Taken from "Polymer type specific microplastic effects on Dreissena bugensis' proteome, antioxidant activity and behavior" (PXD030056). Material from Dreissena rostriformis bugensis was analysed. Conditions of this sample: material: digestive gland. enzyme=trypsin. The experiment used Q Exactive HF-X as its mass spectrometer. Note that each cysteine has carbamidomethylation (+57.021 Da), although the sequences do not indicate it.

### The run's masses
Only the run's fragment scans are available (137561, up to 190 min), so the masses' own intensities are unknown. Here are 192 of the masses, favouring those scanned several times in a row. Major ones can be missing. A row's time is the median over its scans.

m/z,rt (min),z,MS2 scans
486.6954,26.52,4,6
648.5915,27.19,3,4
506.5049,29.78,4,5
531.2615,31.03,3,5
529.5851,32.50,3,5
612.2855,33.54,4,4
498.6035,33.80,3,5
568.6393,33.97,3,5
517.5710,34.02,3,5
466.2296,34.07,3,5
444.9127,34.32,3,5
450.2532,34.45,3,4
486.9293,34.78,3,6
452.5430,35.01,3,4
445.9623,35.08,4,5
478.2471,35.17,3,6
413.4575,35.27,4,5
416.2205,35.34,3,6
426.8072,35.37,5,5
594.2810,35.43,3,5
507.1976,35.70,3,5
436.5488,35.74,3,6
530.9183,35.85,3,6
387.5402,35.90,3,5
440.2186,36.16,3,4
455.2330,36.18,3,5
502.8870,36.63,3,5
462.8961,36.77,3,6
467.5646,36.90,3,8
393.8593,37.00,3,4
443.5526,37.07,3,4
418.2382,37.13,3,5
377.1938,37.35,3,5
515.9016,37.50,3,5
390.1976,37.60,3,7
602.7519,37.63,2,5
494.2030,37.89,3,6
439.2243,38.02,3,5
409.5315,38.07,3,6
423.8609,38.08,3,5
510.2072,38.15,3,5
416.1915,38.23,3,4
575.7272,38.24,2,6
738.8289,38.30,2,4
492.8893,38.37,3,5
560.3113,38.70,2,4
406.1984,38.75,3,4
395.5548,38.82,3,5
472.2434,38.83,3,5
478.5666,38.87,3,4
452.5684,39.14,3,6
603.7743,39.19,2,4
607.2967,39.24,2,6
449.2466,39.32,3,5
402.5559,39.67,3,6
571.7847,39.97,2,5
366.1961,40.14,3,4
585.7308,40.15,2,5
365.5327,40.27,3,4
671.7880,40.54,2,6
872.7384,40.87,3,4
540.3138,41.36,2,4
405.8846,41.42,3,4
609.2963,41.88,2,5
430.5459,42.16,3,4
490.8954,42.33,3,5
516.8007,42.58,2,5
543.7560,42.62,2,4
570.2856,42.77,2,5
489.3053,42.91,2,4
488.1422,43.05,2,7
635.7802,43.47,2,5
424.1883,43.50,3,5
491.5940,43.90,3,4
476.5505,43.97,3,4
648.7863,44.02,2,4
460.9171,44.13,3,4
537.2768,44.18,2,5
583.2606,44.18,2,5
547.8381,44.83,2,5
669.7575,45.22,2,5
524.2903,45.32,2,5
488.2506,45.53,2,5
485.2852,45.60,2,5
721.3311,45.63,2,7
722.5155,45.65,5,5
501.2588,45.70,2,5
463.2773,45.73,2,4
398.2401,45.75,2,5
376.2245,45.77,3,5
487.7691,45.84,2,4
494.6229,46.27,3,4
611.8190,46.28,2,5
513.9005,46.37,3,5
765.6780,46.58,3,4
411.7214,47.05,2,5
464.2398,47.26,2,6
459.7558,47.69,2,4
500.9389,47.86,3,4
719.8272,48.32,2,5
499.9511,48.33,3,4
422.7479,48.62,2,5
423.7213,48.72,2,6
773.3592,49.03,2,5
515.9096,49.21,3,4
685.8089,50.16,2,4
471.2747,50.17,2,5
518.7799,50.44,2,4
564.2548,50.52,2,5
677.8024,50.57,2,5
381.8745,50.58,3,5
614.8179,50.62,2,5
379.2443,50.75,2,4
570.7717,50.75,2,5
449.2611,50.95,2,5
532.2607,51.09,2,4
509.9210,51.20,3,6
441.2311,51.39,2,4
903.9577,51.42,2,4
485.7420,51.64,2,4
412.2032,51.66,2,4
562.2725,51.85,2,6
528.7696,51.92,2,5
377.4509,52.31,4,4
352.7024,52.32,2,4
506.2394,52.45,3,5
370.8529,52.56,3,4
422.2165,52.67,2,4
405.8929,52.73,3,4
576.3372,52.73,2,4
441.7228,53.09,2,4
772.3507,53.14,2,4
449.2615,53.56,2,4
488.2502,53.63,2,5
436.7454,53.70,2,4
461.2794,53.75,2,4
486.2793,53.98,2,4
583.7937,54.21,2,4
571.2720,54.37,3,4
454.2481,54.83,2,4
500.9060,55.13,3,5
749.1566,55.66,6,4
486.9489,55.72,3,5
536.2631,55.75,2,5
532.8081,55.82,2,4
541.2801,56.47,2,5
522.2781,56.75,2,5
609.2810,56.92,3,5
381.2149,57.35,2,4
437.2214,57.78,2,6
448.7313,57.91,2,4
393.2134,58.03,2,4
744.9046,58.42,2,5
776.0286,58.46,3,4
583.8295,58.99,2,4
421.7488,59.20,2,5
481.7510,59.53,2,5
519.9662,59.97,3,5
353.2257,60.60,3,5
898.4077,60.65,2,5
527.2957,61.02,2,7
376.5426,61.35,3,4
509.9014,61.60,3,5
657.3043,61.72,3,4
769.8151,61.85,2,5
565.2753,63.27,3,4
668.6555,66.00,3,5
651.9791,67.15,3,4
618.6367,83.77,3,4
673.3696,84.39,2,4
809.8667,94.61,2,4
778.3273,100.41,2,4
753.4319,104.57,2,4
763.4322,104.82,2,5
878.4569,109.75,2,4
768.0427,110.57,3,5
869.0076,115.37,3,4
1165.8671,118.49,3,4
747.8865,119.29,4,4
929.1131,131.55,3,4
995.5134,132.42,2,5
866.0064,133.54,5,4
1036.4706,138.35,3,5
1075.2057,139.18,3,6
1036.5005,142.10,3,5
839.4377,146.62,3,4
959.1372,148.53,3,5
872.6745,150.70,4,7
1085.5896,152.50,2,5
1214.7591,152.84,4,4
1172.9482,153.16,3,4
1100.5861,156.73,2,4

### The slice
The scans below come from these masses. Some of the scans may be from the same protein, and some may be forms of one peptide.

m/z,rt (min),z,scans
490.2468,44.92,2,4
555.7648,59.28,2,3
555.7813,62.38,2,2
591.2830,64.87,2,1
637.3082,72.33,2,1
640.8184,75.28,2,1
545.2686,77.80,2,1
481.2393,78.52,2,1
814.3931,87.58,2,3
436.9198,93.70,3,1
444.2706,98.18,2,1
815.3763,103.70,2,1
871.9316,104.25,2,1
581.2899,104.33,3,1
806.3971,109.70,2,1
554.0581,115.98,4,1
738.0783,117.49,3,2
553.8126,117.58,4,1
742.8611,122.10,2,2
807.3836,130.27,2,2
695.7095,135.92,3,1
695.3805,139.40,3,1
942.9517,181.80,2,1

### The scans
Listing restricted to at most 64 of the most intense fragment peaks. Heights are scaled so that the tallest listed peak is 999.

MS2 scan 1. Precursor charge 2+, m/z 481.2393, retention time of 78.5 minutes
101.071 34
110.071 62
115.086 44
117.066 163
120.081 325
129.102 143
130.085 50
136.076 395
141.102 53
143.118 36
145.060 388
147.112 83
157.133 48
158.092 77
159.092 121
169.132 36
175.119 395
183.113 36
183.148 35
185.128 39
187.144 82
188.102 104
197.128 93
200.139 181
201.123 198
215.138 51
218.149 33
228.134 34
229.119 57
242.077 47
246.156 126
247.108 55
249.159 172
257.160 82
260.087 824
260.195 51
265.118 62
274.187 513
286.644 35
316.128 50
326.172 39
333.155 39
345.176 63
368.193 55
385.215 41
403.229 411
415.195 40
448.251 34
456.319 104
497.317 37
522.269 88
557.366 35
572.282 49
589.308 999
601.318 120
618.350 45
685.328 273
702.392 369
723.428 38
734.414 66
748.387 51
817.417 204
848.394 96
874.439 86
Proposed peptides:
1. SGDLWEVR (0.99)
Assignments: a2 117.066; b2 145.060; y1-NH3 158.092; immonium W 159.092; y1 175.119; internal-DL-CO 201.123; internal-DL 229.119; b3-H2O 242.077; y2-NH3 257.160; b3 260.087; y2 274.187; y4-NH3(2+) 286.644; internal-WE 316.128; y3-H2O 385.215; y3 403.229; internal-DLW 415.195; y4-NH3 572.282; y4 589.308; y5 702.392; y6 817.417; y7 874.439

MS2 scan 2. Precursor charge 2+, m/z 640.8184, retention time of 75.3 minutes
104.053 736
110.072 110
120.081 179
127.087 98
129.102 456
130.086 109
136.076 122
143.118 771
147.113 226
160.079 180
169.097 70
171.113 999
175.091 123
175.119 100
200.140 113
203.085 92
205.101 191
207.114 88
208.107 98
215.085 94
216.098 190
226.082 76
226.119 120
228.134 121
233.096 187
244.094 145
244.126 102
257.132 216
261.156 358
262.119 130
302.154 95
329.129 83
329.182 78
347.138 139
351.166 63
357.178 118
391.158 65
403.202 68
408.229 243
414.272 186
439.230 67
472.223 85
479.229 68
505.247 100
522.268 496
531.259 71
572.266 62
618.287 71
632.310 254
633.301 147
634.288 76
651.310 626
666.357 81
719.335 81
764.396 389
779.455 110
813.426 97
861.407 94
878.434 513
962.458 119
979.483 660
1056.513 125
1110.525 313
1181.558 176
Proposed peptides:
1. VAMTNIENFNK (0.99)
Assignments: immonium M 104.053; immonium F 120.081; y1-H2O 129.102; y1-NH3 130.086; a2 143.118; y1 147.113; b2 171.113; internal-AM-CO 175.091; internal-NI-CO 200.140; internal-AM 203.085; internal-MT-CO 205.101; internal-MT-H2O 215.085; internal-TN 216.098; internal-EN-H2O 226.082; internal-NI 228.134; internal-MT 233.096; internal-EN 244.094; y2-NH3 244.126; y2 261.156; internal-NF 262.119; b3 302.154; internal-MTN-H2O 329.129; internal-TNI 329.182; internal-MTN 347.138; internal-NIE 357.178; b4 403.202; y3 408.229; y4 522.268; p-NH3(2+) 632.310; y5-H2O 633.301; y5-NH3 634.288; y5 651.310; y6 764.396; y7-NH3 861.407; y7 878.434; y8-NH3 962.458; y8 979.483; y9 1110.525; y10 1181.558

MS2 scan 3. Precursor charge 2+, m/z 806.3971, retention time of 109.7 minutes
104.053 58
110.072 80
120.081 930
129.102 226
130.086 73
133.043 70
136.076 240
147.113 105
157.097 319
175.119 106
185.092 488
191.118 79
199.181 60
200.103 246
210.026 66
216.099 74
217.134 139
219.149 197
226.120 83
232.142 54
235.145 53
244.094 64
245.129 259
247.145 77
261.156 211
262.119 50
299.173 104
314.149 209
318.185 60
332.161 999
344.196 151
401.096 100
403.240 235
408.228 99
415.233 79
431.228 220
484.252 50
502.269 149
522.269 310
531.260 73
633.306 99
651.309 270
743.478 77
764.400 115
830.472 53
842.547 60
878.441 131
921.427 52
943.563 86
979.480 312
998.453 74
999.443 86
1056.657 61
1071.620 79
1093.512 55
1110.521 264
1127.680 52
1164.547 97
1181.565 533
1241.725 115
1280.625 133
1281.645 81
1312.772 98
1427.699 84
Relative to scan 2, this peptide measures about 331.16 Da heavier. Shared peaks include scan 2's y3, y4, y5, y6, y7, y8, y9 and y10. Shifted by that mass: scan 2's b2 to 502.269 (b5 here), b3 to 633.306 (b6 here).
Proposed peptides:
1. SPFVAMTNIENFNK (0.99)
Assignments: immonium M 104.053; immonium F 120.081; y1-H2O 129.102; y1-NH3 130.086; y1 147.113; a2 157.097; b2 185.092; internal-TN 216.099; internal-PF-CO 217.134; internal-FV-CO 219.149; internal-EN 244.094; internal-PF 245.129; internal-FV 247.145; y2 261.156; internal-NF 262.119; b3-H2O 314.149; b3 332.161; internal-PFV 344.196; y3 408.228; internal-PFVA 415.233; b4 431.228; b5-H2O 484.252; b5 502.269; y4 522.269; b6 633.306; y5 651.309; y6 764.400; y7 878.441; y8 979.480; y9-NH3 1093.512; y9 1110.521; y10-NH3 1164.547; y10 1181.565; y11 1280.625; y12 1427.699

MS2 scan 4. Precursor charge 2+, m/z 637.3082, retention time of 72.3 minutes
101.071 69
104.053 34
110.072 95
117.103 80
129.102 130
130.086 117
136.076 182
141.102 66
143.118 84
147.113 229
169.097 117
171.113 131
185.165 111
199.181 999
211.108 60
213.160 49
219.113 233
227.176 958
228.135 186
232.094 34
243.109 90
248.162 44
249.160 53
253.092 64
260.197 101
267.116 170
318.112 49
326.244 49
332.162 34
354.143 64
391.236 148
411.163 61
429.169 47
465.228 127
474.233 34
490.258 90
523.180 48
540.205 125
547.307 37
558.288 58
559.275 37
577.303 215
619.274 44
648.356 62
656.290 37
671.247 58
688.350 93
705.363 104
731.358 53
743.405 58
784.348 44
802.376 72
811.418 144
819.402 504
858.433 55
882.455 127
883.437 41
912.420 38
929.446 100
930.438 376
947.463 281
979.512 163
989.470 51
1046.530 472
Proposed peptides:
1. YMPAYTGEITK (0.99)
Assignments: immonium M 104.053; y1-H2O 129.102; y1-NH3 130.086; immonium Y 136.076; y1 147.113; y2 248.162; a2 267.116; y9(2+) 490.258; y5 547.307; y6 648.356; y7 811.418; y8 882.455; y9 979.512
Probably mixed in: LLVQNQGEMLK/2 at m/z 636.85, with b2 227.176; y2 260.197; b3 326.244; y3 391.236; y5 577.303; y6 705.363; y7 819.402; y8 947.463; y9 1046.530

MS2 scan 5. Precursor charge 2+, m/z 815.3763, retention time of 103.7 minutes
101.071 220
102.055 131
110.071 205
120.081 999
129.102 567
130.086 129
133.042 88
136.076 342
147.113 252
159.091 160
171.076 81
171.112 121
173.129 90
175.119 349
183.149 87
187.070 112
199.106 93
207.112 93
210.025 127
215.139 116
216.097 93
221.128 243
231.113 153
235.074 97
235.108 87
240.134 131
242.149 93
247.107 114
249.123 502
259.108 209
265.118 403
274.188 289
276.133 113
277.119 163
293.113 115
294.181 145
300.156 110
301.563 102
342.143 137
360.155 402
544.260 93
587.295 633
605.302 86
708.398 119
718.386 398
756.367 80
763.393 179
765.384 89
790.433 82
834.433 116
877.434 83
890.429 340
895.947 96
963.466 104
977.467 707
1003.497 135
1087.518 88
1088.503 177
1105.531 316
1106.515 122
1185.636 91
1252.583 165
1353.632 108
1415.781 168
Proposed peptides:
1. EFTFQSGDLW(+15.99)EVR (0.75)
Assignments: immonium Q 101.071; a1 102.055; immonium F 120.081; immonium W 159.091; y1 175.119; internal-QS 216.097; a2 249.123; b2-H2O 259.108; y2 274.188; internal-FQ 276.133; b2 277.119; b3-H2O 360.155; y9-H2O(2+) 544.260; y4-H2O 587.295; y4 605.302; y5 718.386; y7 890.429; y8 977.467; y9-H2O 1087.518; y9-NH3 1088.503; y9 1105.531; y10 1252.583; y11 1353.632

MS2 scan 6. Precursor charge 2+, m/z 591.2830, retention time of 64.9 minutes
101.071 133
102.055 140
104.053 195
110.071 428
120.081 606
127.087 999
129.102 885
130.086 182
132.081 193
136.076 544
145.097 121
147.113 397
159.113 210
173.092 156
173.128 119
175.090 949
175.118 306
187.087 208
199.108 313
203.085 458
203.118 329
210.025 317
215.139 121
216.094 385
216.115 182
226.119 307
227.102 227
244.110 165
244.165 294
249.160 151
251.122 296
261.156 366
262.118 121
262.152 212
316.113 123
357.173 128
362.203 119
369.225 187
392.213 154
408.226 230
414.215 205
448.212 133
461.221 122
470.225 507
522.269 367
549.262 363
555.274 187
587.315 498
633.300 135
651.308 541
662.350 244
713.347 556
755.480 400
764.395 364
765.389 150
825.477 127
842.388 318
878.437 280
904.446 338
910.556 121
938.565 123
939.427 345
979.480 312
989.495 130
Compared with scan 2, the neutral mass is about 99.07 Da lighter. The peaks in common include scan 2's y1, y2, y3, y4, y5, y6, y7 and y8. Shifted by that mass: that scan's b3 to 203.085 (b2 here).
Proposed peptides:
1. AMTNIENFNK (0.99)
Assignments: immonium E 102.055; immonium M 104.053; immonium F 120.081; y1-H2O 129.102; y1-NH3 130.086; y1 147.113; a2 175.090; b2 203.085; y2 261.156; y3 408.226; y4 522.269; y5-H2O 633.300; y5 651.308; y6 764.395; y7 878.437; y8 979.480

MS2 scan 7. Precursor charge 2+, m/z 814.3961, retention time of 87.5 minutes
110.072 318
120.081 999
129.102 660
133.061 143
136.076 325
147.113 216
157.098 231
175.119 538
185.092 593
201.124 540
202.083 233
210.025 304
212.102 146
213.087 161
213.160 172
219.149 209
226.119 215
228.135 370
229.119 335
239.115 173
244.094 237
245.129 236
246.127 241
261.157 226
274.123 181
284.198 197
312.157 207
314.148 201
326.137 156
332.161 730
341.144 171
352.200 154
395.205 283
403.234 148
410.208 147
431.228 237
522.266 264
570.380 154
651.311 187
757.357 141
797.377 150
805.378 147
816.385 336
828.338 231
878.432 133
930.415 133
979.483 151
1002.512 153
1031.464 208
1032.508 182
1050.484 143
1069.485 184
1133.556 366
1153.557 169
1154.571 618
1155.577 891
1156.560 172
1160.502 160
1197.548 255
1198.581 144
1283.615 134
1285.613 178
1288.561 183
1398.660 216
Against scan 3, the neutral mass is about 16.00 Da heavier. Shared peaks include that scan's b3, b4, y1, y2, y4, y5, y7 and y8. Moved by the same mass: scan 3's y10 to 1197.548.
Proposed peptides:
1. SPFVAM(+15.99)TNIENFNK (0.99)
Assignments: immonium F 120.081; y1-H2O 129.102; y1 147.113; a2 157.098; b2 185.092; y2 261.157; b3-H2O 314.148; b3 332.161; a4 403.234; b4 431.228; y4 522.266; y5 651.311; p-H2O(2+) 805.378; y7 878.432; y8 979.483; y10-CH4SO 1133.556; b11-CH4SO 1156.560; y10 1197.548

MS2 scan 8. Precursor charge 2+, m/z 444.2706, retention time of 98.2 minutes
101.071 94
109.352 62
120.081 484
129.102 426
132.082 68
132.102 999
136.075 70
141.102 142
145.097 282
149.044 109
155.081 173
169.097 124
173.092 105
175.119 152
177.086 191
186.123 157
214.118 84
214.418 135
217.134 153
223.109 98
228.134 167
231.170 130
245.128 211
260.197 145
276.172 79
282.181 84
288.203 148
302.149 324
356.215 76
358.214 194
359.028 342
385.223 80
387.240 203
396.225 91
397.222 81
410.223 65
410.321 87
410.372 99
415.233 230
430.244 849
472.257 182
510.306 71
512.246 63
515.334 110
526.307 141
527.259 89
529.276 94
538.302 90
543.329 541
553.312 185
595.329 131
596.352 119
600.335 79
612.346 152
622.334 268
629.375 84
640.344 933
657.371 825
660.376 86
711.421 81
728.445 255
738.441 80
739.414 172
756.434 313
Proposed peptides:
1. KGPFLNVL (0.98)
Assignments: immonium F 120.081; y1 132.102; internal-GP 155.081; b2-NH3 169.097; b2 186.123; internal-NV 214.118; internal-PF-CO 217.134; internal-LN 228.134; y2 231.170; internal-PF 245.128; internal-GPF 302.149; internal-PFL 358.214; internal-GPFL 415.233; b4 430.244; internal-PFLN 472.257; a5 515.334; b5-NH3 526.307; b5 543.329; a6 629.375; b6-NH3 640.344; b6 657.371; a7 728.445; b7-NH3 739.414; b7 756.434

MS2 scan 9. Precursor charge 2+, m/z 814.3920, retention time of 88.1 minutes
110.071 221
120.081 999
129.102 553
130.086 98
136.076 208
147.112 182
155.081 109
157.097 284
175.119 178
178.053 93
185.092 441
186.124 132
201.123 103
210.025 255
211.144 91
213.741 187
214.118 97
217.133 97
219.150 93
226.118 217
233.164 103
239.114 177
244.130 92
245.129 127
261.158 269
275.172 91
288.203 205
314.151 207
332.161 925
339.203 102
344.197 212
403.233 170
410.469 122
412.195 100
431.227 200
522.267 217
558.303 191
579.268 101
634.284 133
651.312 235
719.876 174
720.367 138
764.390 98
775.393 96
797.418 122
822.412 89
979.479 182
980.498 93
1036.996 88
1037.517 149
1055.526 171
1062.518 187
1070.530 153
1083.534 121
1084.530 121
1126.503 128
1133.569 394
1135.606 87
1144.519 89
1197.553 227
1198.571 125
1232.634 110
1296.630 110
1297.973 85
Same precursor as scan 7. Recurring here: scan 7's b3, b4, y1, y2, y4, y5, y8 and y10.
Proposed peptides:
1. SPFVAM(+15.99)TNIENFNK (0.99)
Assignments: immonium F 120.081; y1-H2O 129.102; y1-NH3 130.086; y1 147.112; a2 157.097; b2 185.092; internal-PF-CO 217.133; y2-NH3 244.130; internal-PF 245.129; y2 261.158; b3-H2O 314.151; b3 332.161; internal-PFV 344.197; a4 403.233; b4 431.227; y4 522.267; y5-NH3 634.284; y5 651.312; y6 764.390; y8 979.479; y9-CH4SO 1062.518; y9 1126.503; y10 1197.553; y11 1296.630

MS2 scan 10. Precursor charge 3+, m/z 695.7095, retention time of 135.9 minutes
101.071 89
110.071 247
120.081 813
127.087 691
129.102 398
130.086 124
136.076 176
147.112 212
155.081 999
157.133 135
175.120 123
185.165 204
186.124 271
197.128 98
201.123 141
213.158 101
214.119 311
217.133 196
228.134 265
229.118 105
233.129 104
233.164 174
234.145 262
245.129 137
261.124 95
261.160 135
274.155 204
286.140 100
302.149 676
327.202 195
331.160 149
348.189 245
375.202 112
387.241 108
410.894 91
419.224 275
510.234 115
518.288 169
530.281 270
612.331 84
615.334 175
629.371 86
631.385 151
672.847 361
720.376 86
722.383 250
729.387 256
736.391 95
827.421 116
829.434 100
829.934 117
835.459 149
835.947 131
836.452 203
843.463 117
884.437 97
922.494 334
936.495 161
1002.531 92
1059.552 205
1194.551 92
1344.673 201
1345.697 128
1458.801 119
Proposed peptides:
1. GPFLNVLN(+0.98)GIHSLGFVANSK (0.99)
Assignments: immonium H 110.071; immonium F 120.081; a2 127.087; y1-H2O 129.102; y1-NH3 130.086; y1 147.112; b2 155.081; internal-VL-CO 185.165; internal-NV-CO 186.124; internal-SL 201.123; internal-VL 213.158; internal-NV 214.119; internal-PF-CO 217.133; internal-LN 228.134; internal-LN(+0.98) 229.118; internal-FL-CO 233.164; y2 234.145; internal-PF 245.129; internal-FL 261.160; a3 274.155; internal-LN(+0.98)G 286.140; b3 302.149; internal-LNV 327.202; y3-NH3 331.160; y3 348.189; internal-FLN 375.202; y4 419.224; y5 518.288; y10(2+) 530.281; y12(2+) 615.334; y13(2+) 672.847; y14-H2O(2+) 720.376; y7 722.383; y14(2+) 729.387; y16-NH3(2+) 827.421; y8 835.459; y16(2+) 835.947; y16(2+) iso1 836.452; y9 922.494; y10 1059.552; y13 1344.673

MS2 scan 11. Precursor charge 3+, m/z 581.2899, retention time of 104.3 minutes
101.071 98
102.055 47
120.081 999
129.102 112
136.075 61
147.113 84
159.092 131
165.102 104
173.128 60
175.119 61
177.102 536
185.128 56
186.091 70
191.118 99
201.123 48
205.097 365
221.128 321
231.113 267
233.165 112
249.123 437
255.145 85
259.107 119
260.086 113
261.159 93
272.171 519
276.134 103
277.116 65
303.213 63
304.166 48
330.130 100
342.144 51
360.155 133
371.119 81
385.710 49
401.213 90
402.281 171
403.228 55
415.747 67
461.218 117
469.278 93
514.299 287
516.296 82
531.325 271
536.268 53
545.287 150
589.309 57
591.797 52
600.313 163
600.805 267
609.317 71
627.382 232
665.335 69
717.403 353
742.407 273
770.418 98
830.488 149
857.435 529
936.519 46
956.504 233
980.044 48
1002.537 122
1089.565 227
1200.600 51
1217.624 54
Proposed peptides:
1. EFTFQSGDLWEVRK (0.99)
Assignments: immonium Q 101.071; a1 102.055; immonium F 120.081; y1-H2O 129.102; y1 147.113; immonium W 159.092; a2 249.123; b2-H2O 259.107; internal-SGD 260.086; internal-FQ 276.134; b2 277.116; y2 303.213; b3-H2O 360.155; y3 402.281; y6(2+) 415.747; y4-NH3 514.299; y4 531.325; y9(2+) 545.287; y10-H2O(2+) 600.313; y10-NH3(2+) 600.805; y10(2+) 609.317; y5 717.403; y6 830.488; y8 1002.537; y9 1089.565; y10-NH3 1200.600; y10 1217.624

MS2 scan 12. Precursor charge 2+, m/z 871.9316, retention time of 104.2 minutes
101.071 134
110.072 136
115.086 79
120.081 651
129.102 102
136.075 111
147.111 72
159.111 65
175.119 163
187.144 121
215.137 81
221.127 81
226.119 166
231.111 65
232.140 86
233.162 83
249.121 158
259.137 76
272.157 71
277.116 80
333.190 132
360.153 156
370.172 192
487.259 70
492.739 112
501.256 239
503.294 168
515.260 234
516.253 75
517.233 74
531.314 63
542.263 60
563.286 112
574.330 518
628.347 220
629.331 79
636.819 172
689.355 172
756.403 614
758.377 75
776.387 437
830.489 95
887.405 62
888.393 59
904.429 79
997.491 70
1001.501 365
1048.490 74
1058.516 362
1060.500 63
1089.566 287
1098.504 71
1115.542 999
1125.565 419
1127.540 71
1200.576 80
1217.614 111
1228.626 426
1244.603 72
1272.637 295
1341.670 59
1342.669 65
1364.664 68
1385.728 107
Proposed peptides:
1. EFTFQSGDLWEVRK selected as M+1 (0.75)
Assignments: immonium Q 101.071; immonium F 120.081; y1-H2O 129.102; y1 147.111; a2 249.121; b2 277.116; b3-H2O 360.153; y4 531.314; y6 830.489; y9 1089.566; y10-NH3 1200.576; y10 1217.614

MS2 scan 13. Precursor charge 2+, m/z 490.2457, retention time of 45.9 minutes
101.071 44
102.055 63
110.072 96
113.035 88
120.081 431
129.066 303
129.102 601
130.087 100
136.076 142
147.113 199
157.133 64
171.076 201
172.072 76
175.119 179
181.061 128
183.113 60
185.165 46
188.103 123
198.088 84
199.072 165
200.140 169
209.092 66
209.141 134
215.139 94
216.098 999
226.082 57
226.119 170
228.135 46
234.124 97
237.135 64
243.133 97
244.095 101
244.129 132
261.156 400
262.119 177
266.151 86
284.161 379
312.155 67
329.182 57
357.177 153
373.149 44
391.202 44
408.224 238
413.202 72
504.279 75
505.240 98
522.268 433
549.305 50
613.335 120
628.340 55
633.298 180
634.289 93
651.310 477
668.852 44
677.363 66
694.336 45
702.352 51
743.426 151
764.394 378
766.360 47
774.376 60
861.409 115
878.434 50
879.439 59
Against scan 6, this peptide measures about 202.07 Da lighter. Recurring here: scan 6's y1, y2, y3, y4, y5, y6 and y7.
Proposed peptides:
1. TNIENFNK (0.99)
Assignments: immonium E 102.055; immonium F 120.081; y1-H2O 129.102; y1-NH3 130.087; y1 147.113; a2 188.103; b2-H2O 198.088; b2-NH3 199.072; internal-NI-CO 200.140; internal-IE-CO 215.139; b2 216.098; internal-EN-H2O 226.082; internal-NI 228.135; internal-NF-CO 234.124; internal-IE 243.133; internal-EN 244.095; y2-NH3 244.129; y2 261.156; internal-NF 262.119; b3-NH3 312.155; b3 329.182; internal-NIE 357.177; y3-NH3 391.202; y3 408.224; y4-NH3 505.240; y4 522.268; y5-H2O 633.298; y5-NH3 634.289; y5 651.310; y6 764.394; y7-NH3 861.409; y7 878.434

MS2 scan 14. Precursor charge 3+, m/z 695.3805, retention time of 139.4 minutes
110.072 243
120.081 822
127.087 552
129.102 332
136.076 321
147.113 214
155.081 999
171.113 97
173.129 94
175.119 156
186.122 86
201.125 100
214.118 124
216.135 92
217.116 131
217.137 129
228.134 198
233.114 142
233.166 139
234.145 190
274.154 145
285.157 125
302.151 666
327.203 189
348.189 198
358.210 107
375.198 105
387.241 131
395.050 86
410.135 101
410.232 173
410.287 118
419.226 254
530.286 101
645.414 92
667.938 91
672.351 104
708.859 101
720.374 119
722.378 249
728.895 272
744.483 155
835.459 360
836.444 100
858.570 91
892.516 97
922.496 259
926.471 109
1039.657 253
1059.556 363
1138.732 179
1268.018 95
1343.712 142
Compared with scan 10, this peptide measures about 0.99 Da lighter. The peaks in common include that scan's y2, y3, y4, y7, y8, y9, y10 and y10(2+). Shifted by that mass, divided by the ion's charge: scan 10's y13 to 1343.712, y13(2+) to 672.351, y14(2+) to 728.895.
Proposed peptides:
1. GPFLNVLNGIHSLGFVANSK (0.99)
Assignments: immonium H 110.072; immonium F 120.081; a2 127.087; y1-H2O 129.102; y1 147.113; b2 155.081; internal-GI 171.113; internal-SL-CO 173.129; internal-NV-CO 186.122; internal-SL 201.125; internal-NV 214.118; y2-H2O 216.135; y2-NH3 217.116; internal-LN 228.134; y2 234.145; a3 274.154; internal-LNG 285.157; b3 302.151; internal-LNV 327.203; y3 348.189; internal-PFL 358.210; y4 419.226; y10(2+) 530.286; y13(2+) 672.351; y14-NH3(2+) 720.374; y7 722.378; y14(2+) 728.895; y8 835.459; y9 922.496; y10 1059.556; y13 1343.712

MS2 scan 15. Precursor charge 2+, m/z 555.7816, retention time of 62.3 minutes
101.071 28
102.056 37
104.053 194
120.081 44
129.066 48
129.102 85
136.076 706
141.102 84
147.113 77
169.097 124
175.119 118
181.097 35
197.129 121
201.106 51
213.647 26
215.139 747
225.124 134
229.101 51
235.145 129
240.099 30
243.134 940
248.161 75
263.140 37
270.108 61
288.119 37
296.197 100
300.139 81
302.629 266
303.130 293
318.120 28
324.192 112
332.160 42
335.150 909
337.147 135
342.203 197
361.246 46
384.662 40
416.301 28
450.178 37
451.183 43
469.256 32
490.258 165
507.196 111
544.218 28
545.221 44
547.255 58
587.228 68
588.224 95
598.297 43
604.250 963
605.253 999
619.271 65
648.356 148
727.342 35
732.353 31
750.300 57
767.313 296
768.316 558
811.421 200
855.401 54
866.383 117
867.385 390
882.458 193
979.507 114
Compared with scan 4, the neutral mass is about 163.05 Da lighter. Recurring here: that scan's y1, y2, y6, y7, y8, y9 and y9(2+).
Proposed peptides:
1. MPAYTGEITK (0.90)
Assignments: immonium E 102.056; immonium M 104.053; y1-H2O 129.102; immonium Y 136.076; y1 147.113; a2 201.106; b2 229.101; y2 248.161; b3 300.139; y3 361.246; y9(2+) 490.258; y6 648.356; y7 811.421; y8 882.458; y9 979.507

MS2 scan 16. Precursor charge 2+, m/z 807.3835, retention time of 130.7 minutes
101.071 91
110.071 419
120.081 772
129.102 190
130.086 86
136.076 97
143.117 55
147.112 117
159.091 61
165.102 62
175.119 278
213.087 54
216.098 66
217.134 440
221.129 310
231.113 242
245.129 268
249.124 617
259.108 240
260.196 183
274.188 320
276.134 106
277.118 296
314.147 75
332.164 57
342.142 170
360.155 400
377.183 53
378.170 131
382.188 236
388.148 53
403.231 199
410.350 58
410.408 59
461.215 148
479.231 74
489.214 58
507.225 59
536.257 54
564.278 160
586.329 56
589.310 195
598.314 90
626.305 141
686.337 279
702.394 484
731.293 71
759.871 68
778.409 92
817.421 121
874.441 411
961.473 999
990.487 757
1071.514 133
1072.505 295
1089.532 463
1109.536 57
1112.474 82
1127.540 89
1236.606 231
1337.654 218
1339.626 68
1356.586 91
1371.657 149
Against scan 11, this peptide measures about 128.10 Da lighter. The peaks in common include scan 11's b2. Moved by the same mass: that scan's y2 to 175.119 (y1 here), y3 to 274.188 (y2 here), y4 to 403.231 (y3 here), y5 to 589.310 (y4 here), y6 to 702.394 (y5 here).
Proposed peptides:
1. EFTFQSGDLWEVR (0.99)
Assignments: immonium Q 101.071; immonium F 120.081; immonium W 159.091; y1 175.119; internal-QS 216.098; a2 249.124; b2-H2O 259.108; y2 274.188; internal-FQ 276.134; b2 277.118; b3-H2O 360.155; internal-TFQ 377.183; b3 378.170; internal-QSGD 388.148; y3 403.231; b4-H2O 507.225; y4 589.310; y5 702.394; y6 817.421; y7 874.441; y8 961.473; y9-H2O 1071.514; y9-NH3 1072.505; y9 1089.532; y10 1236.606; y11 1337.654

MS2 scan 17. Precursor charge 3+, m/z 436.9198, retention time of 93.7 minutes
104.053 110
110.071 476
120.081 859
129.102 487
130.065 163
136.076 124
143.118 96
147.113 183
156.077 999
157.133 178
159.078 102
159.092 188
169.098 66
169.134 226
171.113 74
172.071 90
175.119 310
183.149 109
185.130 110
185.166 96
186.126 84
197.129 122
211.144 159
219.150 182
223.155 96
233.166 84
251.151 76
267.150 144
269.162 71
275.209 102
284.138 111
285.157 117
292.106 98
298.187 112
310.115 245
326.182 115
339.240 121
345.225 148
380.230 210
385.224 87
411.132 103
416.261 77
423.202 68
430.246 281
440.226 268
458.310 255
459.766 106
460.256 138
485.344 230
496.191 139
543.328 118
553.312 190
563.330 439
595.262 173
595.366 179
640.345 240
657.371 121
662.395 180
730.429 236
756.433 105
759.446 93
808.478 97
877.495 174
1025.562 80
Relative to scan 8, the neutral mass is about 421.21 Da heavier. Shared peaks include that scan's b2, b4, b5, b6 and b7. Shifted by that mass: scan 8's y1 to 553.312 (y5 here).
Proposed peptides:
1. KGPFLNVLNGIH (0.99)
Assignments: immonium H 110.071; immonium F 120.081; y1 156.077; b2-NH3 169.098; b2 186.126; y2-H2O 251.151; y2 269.162; internal-LNG 285.157; y3 326.182; y4-NH3 423.202; b4 430.246; y4 440.226; b5 543.328; y5 553.312; b6-NH3 640.345; b6 657.371; b7 756.433

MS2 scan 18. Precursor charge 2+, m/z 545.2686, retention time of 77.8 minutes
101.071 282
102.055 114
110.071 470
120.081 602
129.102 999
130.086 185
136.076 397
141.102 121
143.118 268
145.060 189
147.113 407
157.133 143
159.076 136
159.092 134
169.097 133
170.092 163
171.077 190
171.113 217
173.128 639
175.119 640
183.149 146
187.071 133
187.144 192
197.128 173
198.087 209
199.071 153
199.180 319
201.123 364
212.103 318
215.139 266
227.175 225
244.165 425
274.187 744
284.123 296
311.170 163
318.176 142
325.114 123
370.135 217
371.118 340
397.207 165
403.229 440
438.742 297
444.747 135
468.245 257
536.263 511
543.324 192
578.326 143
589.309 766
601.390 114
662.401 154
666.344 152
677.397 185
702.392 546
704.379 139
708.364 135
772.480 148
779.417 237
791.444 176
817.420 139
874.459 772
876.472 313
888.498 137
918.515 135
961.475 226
Compared with scan 1, the neutral mass is about 128.06 Da heavier. The peaks in common include that scan's y1, y2, y3, y4, y5 and y6.
Proposed peptides:
1. QSGDLWEVR (0.99)
Assignments: a1 101.071; immonium E 102.055; immonium W 159.092; y1 175.119; b2-H2O 198.087; b2-NH3 199.071; y2 274.187; b4-H2O 370.135; b4-NH3 371.118; y3 403.229; p-H2O(2+) 536.263; y4 589.309; y5 702.392; y6 817.420; y8 961.475

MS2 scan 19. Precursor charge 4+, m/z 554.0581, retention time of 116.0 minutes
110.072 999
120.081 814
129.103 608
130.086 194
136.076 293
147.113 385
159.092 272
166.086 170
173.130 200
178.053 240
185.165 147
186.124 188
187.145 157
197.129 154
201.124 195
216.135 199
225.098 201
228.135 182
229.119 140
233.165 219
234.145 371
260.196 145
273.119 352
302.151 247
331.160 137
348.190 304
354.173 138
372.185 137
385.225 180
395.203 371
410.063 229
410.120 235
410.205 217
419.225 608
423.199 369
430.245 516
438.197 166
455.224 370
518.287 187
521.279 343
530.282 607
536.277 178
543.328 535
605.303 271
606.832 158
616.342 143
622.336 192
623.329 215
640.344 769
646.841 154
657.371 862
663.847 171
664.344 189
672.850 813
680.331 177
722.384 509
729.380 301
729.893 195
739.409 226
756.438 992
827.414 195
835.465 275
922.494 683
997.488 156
Compared with scan 10, this peptide measures about 128.10 Da heavier. Shared peaks include scan 10's y4, y5, y7, y8, y9, y10(2+), y13(2+) and y14(2+). Shifted by that mass: that scan's b3 to 430.245 (b4 here).
Proposed peptides:
1. KGPFLNVLN(+0.98)GIHSLGFVANSK (0.90)
Assignments: immonium H 110.072; immonium F 120.081; y1-H2O 129.103; y1-NH3 130.086; y1 147.113; y3-NH3(2+) 166.086; internal-SL-CO 173.130; b2 186.124; internal-SL 201.124; y2-H2O 216.135; internal-HS 225.098; internal-LN 228.135; internal-LN(+0.98) 229.119; y2 234.145; internal-ANS 273.119; internal-GPF 302.151; y3-NH3 331.160; y3 348.190; internal-VANS 372.185; internal-GIHS 395.203; y4 419.225; internal-N(+0.98)GIH 423.199; b4 430.245; y5 518.287; y10-H2O(2+) 521.279; y10(2+) 530.282; b5 543.328; b6-NH3 640.344; b6 657.371; y13-H2O(2+) 663.847; y13-NH3(2+) 664.344; y13(2+) 672.850; y7 722.384; y14(2+) 729.380; b7-NH3 739.409; b7 756.438; y8 835.465; y9 922.494

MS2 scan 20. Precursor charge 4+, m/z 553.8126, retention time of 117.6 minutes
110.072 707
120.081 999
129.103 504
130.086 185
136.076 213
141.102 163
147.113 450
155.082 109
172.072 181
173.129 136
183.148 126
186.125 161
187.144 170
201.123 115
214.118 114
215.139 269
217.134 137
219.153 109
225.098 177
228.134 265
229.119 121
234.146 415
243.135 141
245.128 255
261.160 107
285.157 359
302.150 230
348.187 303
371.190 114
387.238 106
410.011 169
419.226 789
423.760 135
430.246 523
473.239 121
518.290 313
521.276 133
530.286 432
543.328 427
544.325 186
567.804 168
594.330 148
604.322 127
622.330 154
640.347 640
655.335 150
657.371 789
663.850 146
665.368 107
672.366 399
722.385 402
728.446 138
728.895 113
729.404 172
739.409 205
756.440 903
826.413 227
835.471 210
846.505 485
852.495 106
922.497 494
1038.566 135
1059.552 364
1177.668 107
Relative to scan 19, the neutral mass is about 0.98 Da lighter. Recurring here: scan 19's y2, y3, y4, y5, y7, y8, y9 and y10(2+). Moved by the same mass, divided by the ion's charge: scan 19's y13(2+) to 672.366, y14(2+) to 728.895.
Proposed peptides:
1. KGPFLNVLNGIHSLGFVANSK (0.99)
Assignments: immonium H 110.072; immonium F 120.081; y1-H2O 129.103; y1-NH3 130.086; y1 147.113; internal-GP 155.082; internal-NG 172.072; internal-SL-CO 173.129; b2 186.125; internal-SL 201.123; internal-NV 214.118; internal-PF-CO 217.134; internal-HS 225.098; internal-LN 228.134; y2 234.146; internal-PF 245.128; internal-FL 261.160; internal-LNG 285.157; internal-GPF 302.150; y3 348.187; y4 419.226; b4 430.246; y5 518.290; y10-H2O(2+) 521.276; y10(2+) 530.286; b5 543.328; b6-NH3 640.347; b6 657.371; y13-NH3(2+) 663.850; y6 665.368; y13(2+) 672.366; y7 722.385; a7 728.446; y14(2+) 728.895; b7-NH3 739.409; b7 756.440; y8 835.471; b8-NH3 852.495; y9 922.497; y10 1059.552

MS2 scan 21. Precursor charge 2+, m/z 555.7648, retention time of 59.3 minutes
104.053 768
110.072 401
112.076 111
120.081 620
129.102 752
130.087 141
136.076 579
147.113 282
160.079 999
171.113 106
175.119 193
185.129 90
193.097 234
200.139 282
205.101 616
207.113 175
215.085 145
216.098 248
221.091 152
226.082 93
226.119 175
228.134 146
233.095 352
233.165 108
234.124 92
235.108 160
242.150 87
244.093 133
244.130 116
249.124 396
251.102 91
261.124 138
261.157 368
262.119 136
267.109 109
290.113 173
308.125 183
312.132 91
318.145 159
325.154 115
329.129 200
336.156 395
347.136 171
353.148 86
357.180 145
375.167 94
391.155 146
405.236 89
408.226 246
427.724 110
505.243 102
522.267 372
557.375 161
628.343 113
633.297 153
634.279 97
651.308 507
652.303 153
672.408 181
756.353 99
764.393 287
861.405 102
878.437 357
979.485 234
Against scan 6, the neutral mass is about 71.04 Da lighter. The peaks in common include scan 6's y1, y2, y3, y4, y5, y6, y7 and y8.
Proposed peptides:
1. MTNIENFNK (0.99)
Assignments: immonium M 104.053; immonium F 120.081; y1-H2O 129.102; y1-NH3 130.087; y1 147.113; internal-NI-CO 200.139; a2 205.101; b2-H2O 215.085; internal-TN 216.098; internal-EN-H2O 226.082; internal-NI 228.134; b2 233.095; internal-NF-CO 234.124; internal-EN 244.093; y2-NH3 244.130; y2 261.157; internal-NF 262.119; b3-H2O 329.129; b3 347.136; y3 408.226; y4-NH3 505.243; y4 522.267; y5-H2O 633.297; y5-NH3 634.279; y5 651.308; y6 764.393; y7-NH3 861.405; y7 878.437; y8 979.485

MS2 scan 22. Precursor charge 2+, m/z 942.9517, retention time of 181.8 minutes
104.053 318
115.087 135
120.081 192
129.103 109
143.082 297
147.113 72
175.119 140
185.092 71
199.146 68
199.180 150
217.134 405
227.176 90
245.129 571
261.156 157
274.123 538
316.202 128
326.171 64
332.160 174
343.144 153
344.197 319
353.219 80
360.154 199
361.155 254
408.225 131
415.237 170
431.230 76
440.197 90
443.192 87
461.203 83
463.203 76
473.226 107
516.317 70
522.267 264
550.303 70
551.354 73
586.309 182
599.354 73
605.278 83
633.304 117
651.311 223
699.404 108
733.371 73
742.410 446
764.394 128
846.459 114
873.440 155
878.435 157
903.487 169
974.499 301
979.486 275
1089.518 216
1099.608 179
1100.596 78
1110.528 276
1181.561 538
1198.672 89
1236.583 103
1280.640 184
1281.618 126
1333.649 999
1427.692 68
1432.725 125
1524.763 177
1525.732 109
Compared with scan 3, this peptide measures about 273.11 Da heavier. Shared peaks include scan 3's y5, y6, y7, y8, y9, y10, y11 and y12. Shifted by that mass: that scan's b3 to 605.278 (b5 here).
Proposed peptides:
1. (+43.01)-VMSPFVAMTNIENFNK (0.85)
Assignments: immonium M 104.053; a1 115.087; immonium F 120.081; y1-H2O 129.103; b1 143.082; y1 147.113; internal-SP 185.092; internal-PF-CO 217.134; internal-PF 245.129; y2 261.156; b2 274.123; internal-SPF 332.160; b3-H2O 343.144; internal-PFV 344.197; b3 361.155; y3 408.225; internal-PFVA 415.237; internal-SPFV 431.230; b4-H2O 440.197; internal-MSPF 463.203; y4 522.267; b5 605.278; y5-H2O 633.304; y5 651.311; y6 764.394; y7 878.435; y8 979.486; y9 1110.528; y10 1181.561; y11 1280.640; y12 1427.692; y13 1524.763

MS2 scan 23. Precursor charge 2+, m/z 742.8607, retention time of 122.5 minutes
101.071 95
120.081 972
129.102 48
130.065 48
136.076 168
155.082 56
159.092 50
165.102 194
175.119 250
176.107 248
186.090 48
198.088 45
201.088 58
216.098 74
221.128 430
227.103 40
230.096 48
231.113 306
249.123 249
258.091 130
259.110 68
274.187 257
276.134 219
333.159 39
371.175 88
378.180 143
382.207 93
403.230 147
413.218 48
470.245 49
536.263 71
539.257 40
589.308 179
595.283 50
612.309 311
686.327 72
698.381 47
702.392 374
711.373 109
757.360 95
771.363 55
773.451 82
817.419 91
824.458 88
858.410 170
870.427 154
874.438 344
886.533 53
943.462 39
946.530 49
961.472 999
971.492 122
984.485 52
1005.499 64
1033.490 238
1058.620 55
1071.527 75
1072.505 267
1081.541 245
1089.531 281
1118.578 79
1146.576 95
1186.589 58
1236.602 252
Against scan 16, the neutral mass is about 129.05 Da lighter. Shared peaks include that scan's y3, y4, y5, y6, y7, y8, y9 and y10. Moved by the same mass: that scan's b3 to 249.123 (b2 here).
Proposed peptides:
1. FTFQSGDLWEVR (0.99)
Assignments: immonium Q 101.071; immonium F 120.081; immonium W 159.092; y1 175.119; internal-QS-H2O 198.088; internal-QS 216.098; a2 221.128; b2-H2O 231.113; b2 249.123; y2 274.187; internal-FQ 276.134; b3-H2O 378.180; y3 403.230; y9-H2O(2+) 536.263; y4 589.308; y5 702.392; y6 817.419; y7 874.438; y8-H2O 943.462; y8 961.472; y9-H2O 1071.527; y9-NH3 1072.505; y9 1089.531; y10 1236.602

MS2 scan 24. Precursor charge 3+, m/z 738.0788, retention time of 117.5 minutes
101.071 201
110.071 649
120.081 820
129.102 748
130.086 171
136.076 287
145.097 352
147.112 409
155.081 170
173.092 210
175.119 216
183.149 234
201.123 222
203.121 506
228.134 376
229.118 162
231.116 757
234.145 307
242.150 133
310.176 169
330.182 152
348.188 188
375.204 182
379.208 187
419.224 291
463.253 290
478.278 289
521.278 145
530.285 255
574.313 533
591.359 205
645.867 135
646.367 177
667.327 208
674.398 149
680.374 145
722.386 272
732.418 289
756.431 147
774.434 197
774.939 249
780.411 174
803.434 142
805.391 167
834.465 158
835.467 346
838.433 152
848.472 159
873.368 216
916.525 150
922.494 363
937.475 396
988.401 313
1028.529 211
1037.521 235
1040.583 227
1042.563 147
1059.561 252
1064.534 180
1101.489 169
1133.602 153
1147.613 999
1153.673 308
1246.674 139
The same neutral mass as scan 20, at another charge and at about the same time. Shared peaks include that scan's y2, y3, y4, y7, y8, y9, y10 and y10(2+).
Proposed peptides:
1. KGPFLNVLNGIHSLGFVANSK (0.99)
Assignments: immonium H 110.071; immonium F 120.081; y1-H2O 129.102; y1-NH3 130.086; y1 147.112; y2 234.145; y3-H2O 330.182; y3 348.188; internal-FLN 375.204; y4 419.224; y10-H2O(2+) 521.278; y10(2+) 530.285; b12(2+) 645.867; b12(2+) iso1 646.367; b13-H2O(2+) 680.374; y7 722.386; b7 756.431; b15(2+) 774.434; b15(2+) iso1 774.939; y8 835.467; y9 922.494; b10 1040.583; y20(2+) 1042.563; y10 1059.561; b11 1153.673

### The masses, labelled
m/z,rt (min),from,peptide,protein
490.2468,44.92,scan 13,TNIENFNK,Calponin-homology (CH) domain-containing protein (A0A9D4S1G5)
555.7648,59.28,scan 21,MTNIENFNK,Calponin-homology (CH) domain-containing protein (A0A9D4S1G5)
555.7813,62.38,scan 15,MPAYTGEITK,Calponin-homology (CH) domain-containing protein (A0A9D4S1G5)
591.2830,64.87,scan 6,AMTNIENFNK,Calponin-homology (CH) domain-containing protein (A0A9D4S1G5)
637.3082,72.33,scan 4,YMPAYTGEITK,Calponin-homology (CH) domain-containing protein (A0A9D4S1G5)
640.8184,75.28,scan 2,VAMTNIENFNK,Calponin-homology (CH) domain-containing protein (A0A9D4S1G5)
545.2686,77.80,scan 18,QSGDLWEVR,Calponin-homology (CH) domain-containing protein (A0A9D4S1G5)
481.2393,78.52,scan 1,SGDLWEVR,Calponin-homology (CH) domain-containing protein (A0A9D4S1G5)
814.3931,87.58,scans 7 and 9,SPFVAM(+15.99)TNIENFNK,Calponin-homology (CH) domain-containing protein (A0A9D4S1G5)
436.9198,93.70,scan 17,KGPFLNVLNGIH,Calponin-homology (CH) domain-containing protein (A0A9D4S1G5)
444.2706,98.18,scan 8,KGPFLNVL,Calponin-homology (CH) domain-containing protein (A0A9D4S1G5)
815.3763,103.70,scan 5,EFTFQSGDLW(+15.99)EVR (uncertain),"Calponin-homology (CH) domain-containing protein (A0A9D4S1G5), if the peptide is right"
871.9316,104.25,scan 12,EFTFQSGDLWEVRK selected as M+1 (uncertain),"Calponin-homology (CH) domain-containing protein (A0A9D4S1G5), if the peptide is right"
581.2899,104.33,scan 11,EFTFQSGDLWEVRK,Calponin-homology (CH) domain-containing protein (A0A9D4S1G5)
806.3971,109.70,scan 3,SPFVAMTNIENFNK,Calponin-homology (CH) domain-containing protein (A0A9D4S1G5)
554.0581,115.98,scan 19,KGPFLNVLN(+0.98)GIHSLGFVANSK,Calponin-homology (CH) domain-containing protein (A0A9D4S1G5)
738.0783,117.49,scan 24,KGPFLNVLNGIHSLGFVANSK,Calponin-homology (CH) domain-containing protein (A0A9D4S1G5)
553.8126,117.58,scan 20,KGPFLNVLNGIHSLGFVANSK,Calponin-homology (CH) domain-containing protein (A0A9D4S1G5)
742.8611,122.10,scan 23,FTFQSGDLWEVR,Calponin-homology (CH) domain-containing protein (A0A9D4S1G5)
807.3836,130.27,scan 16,EFTFQSGDLWEVR,Calponin-homology (CH) domain-containing protein (A0A9D4S1G5)
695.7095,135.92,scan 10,GPFLNVLN(+0.98)GIHSLGFVANSK,Calponin-homology (CH) domain-containing protein (A0A9D4S1G5)
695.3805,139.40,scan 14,GPFLNVLNGIHSLGFVANSK,Calponin-homology (CH) domain-containing protein (A0A9D4S1G5)
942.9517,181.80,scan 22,(+43.01)-VMSPFVAMTNIENFNK,Calponin-homology (CH) domain-containing protein (A0A9D4S1G5)

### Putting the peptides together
- Scans 1, 2, 3, 4, 6, 7, 8, 9, 10, 11, 13, 14, 15, 16, 17, 18, 19, 20, 21, 22, 23 and 24: 17 peptides of Calponin-homology (CH) domain-containing protein (DPMN_010357, A0A9D4S1G5, Dreissena polymorpha). These scans cover residues 91-106, 116-149 and 151-161 of its 166 residues. Scans 5 and 12 may belong here too.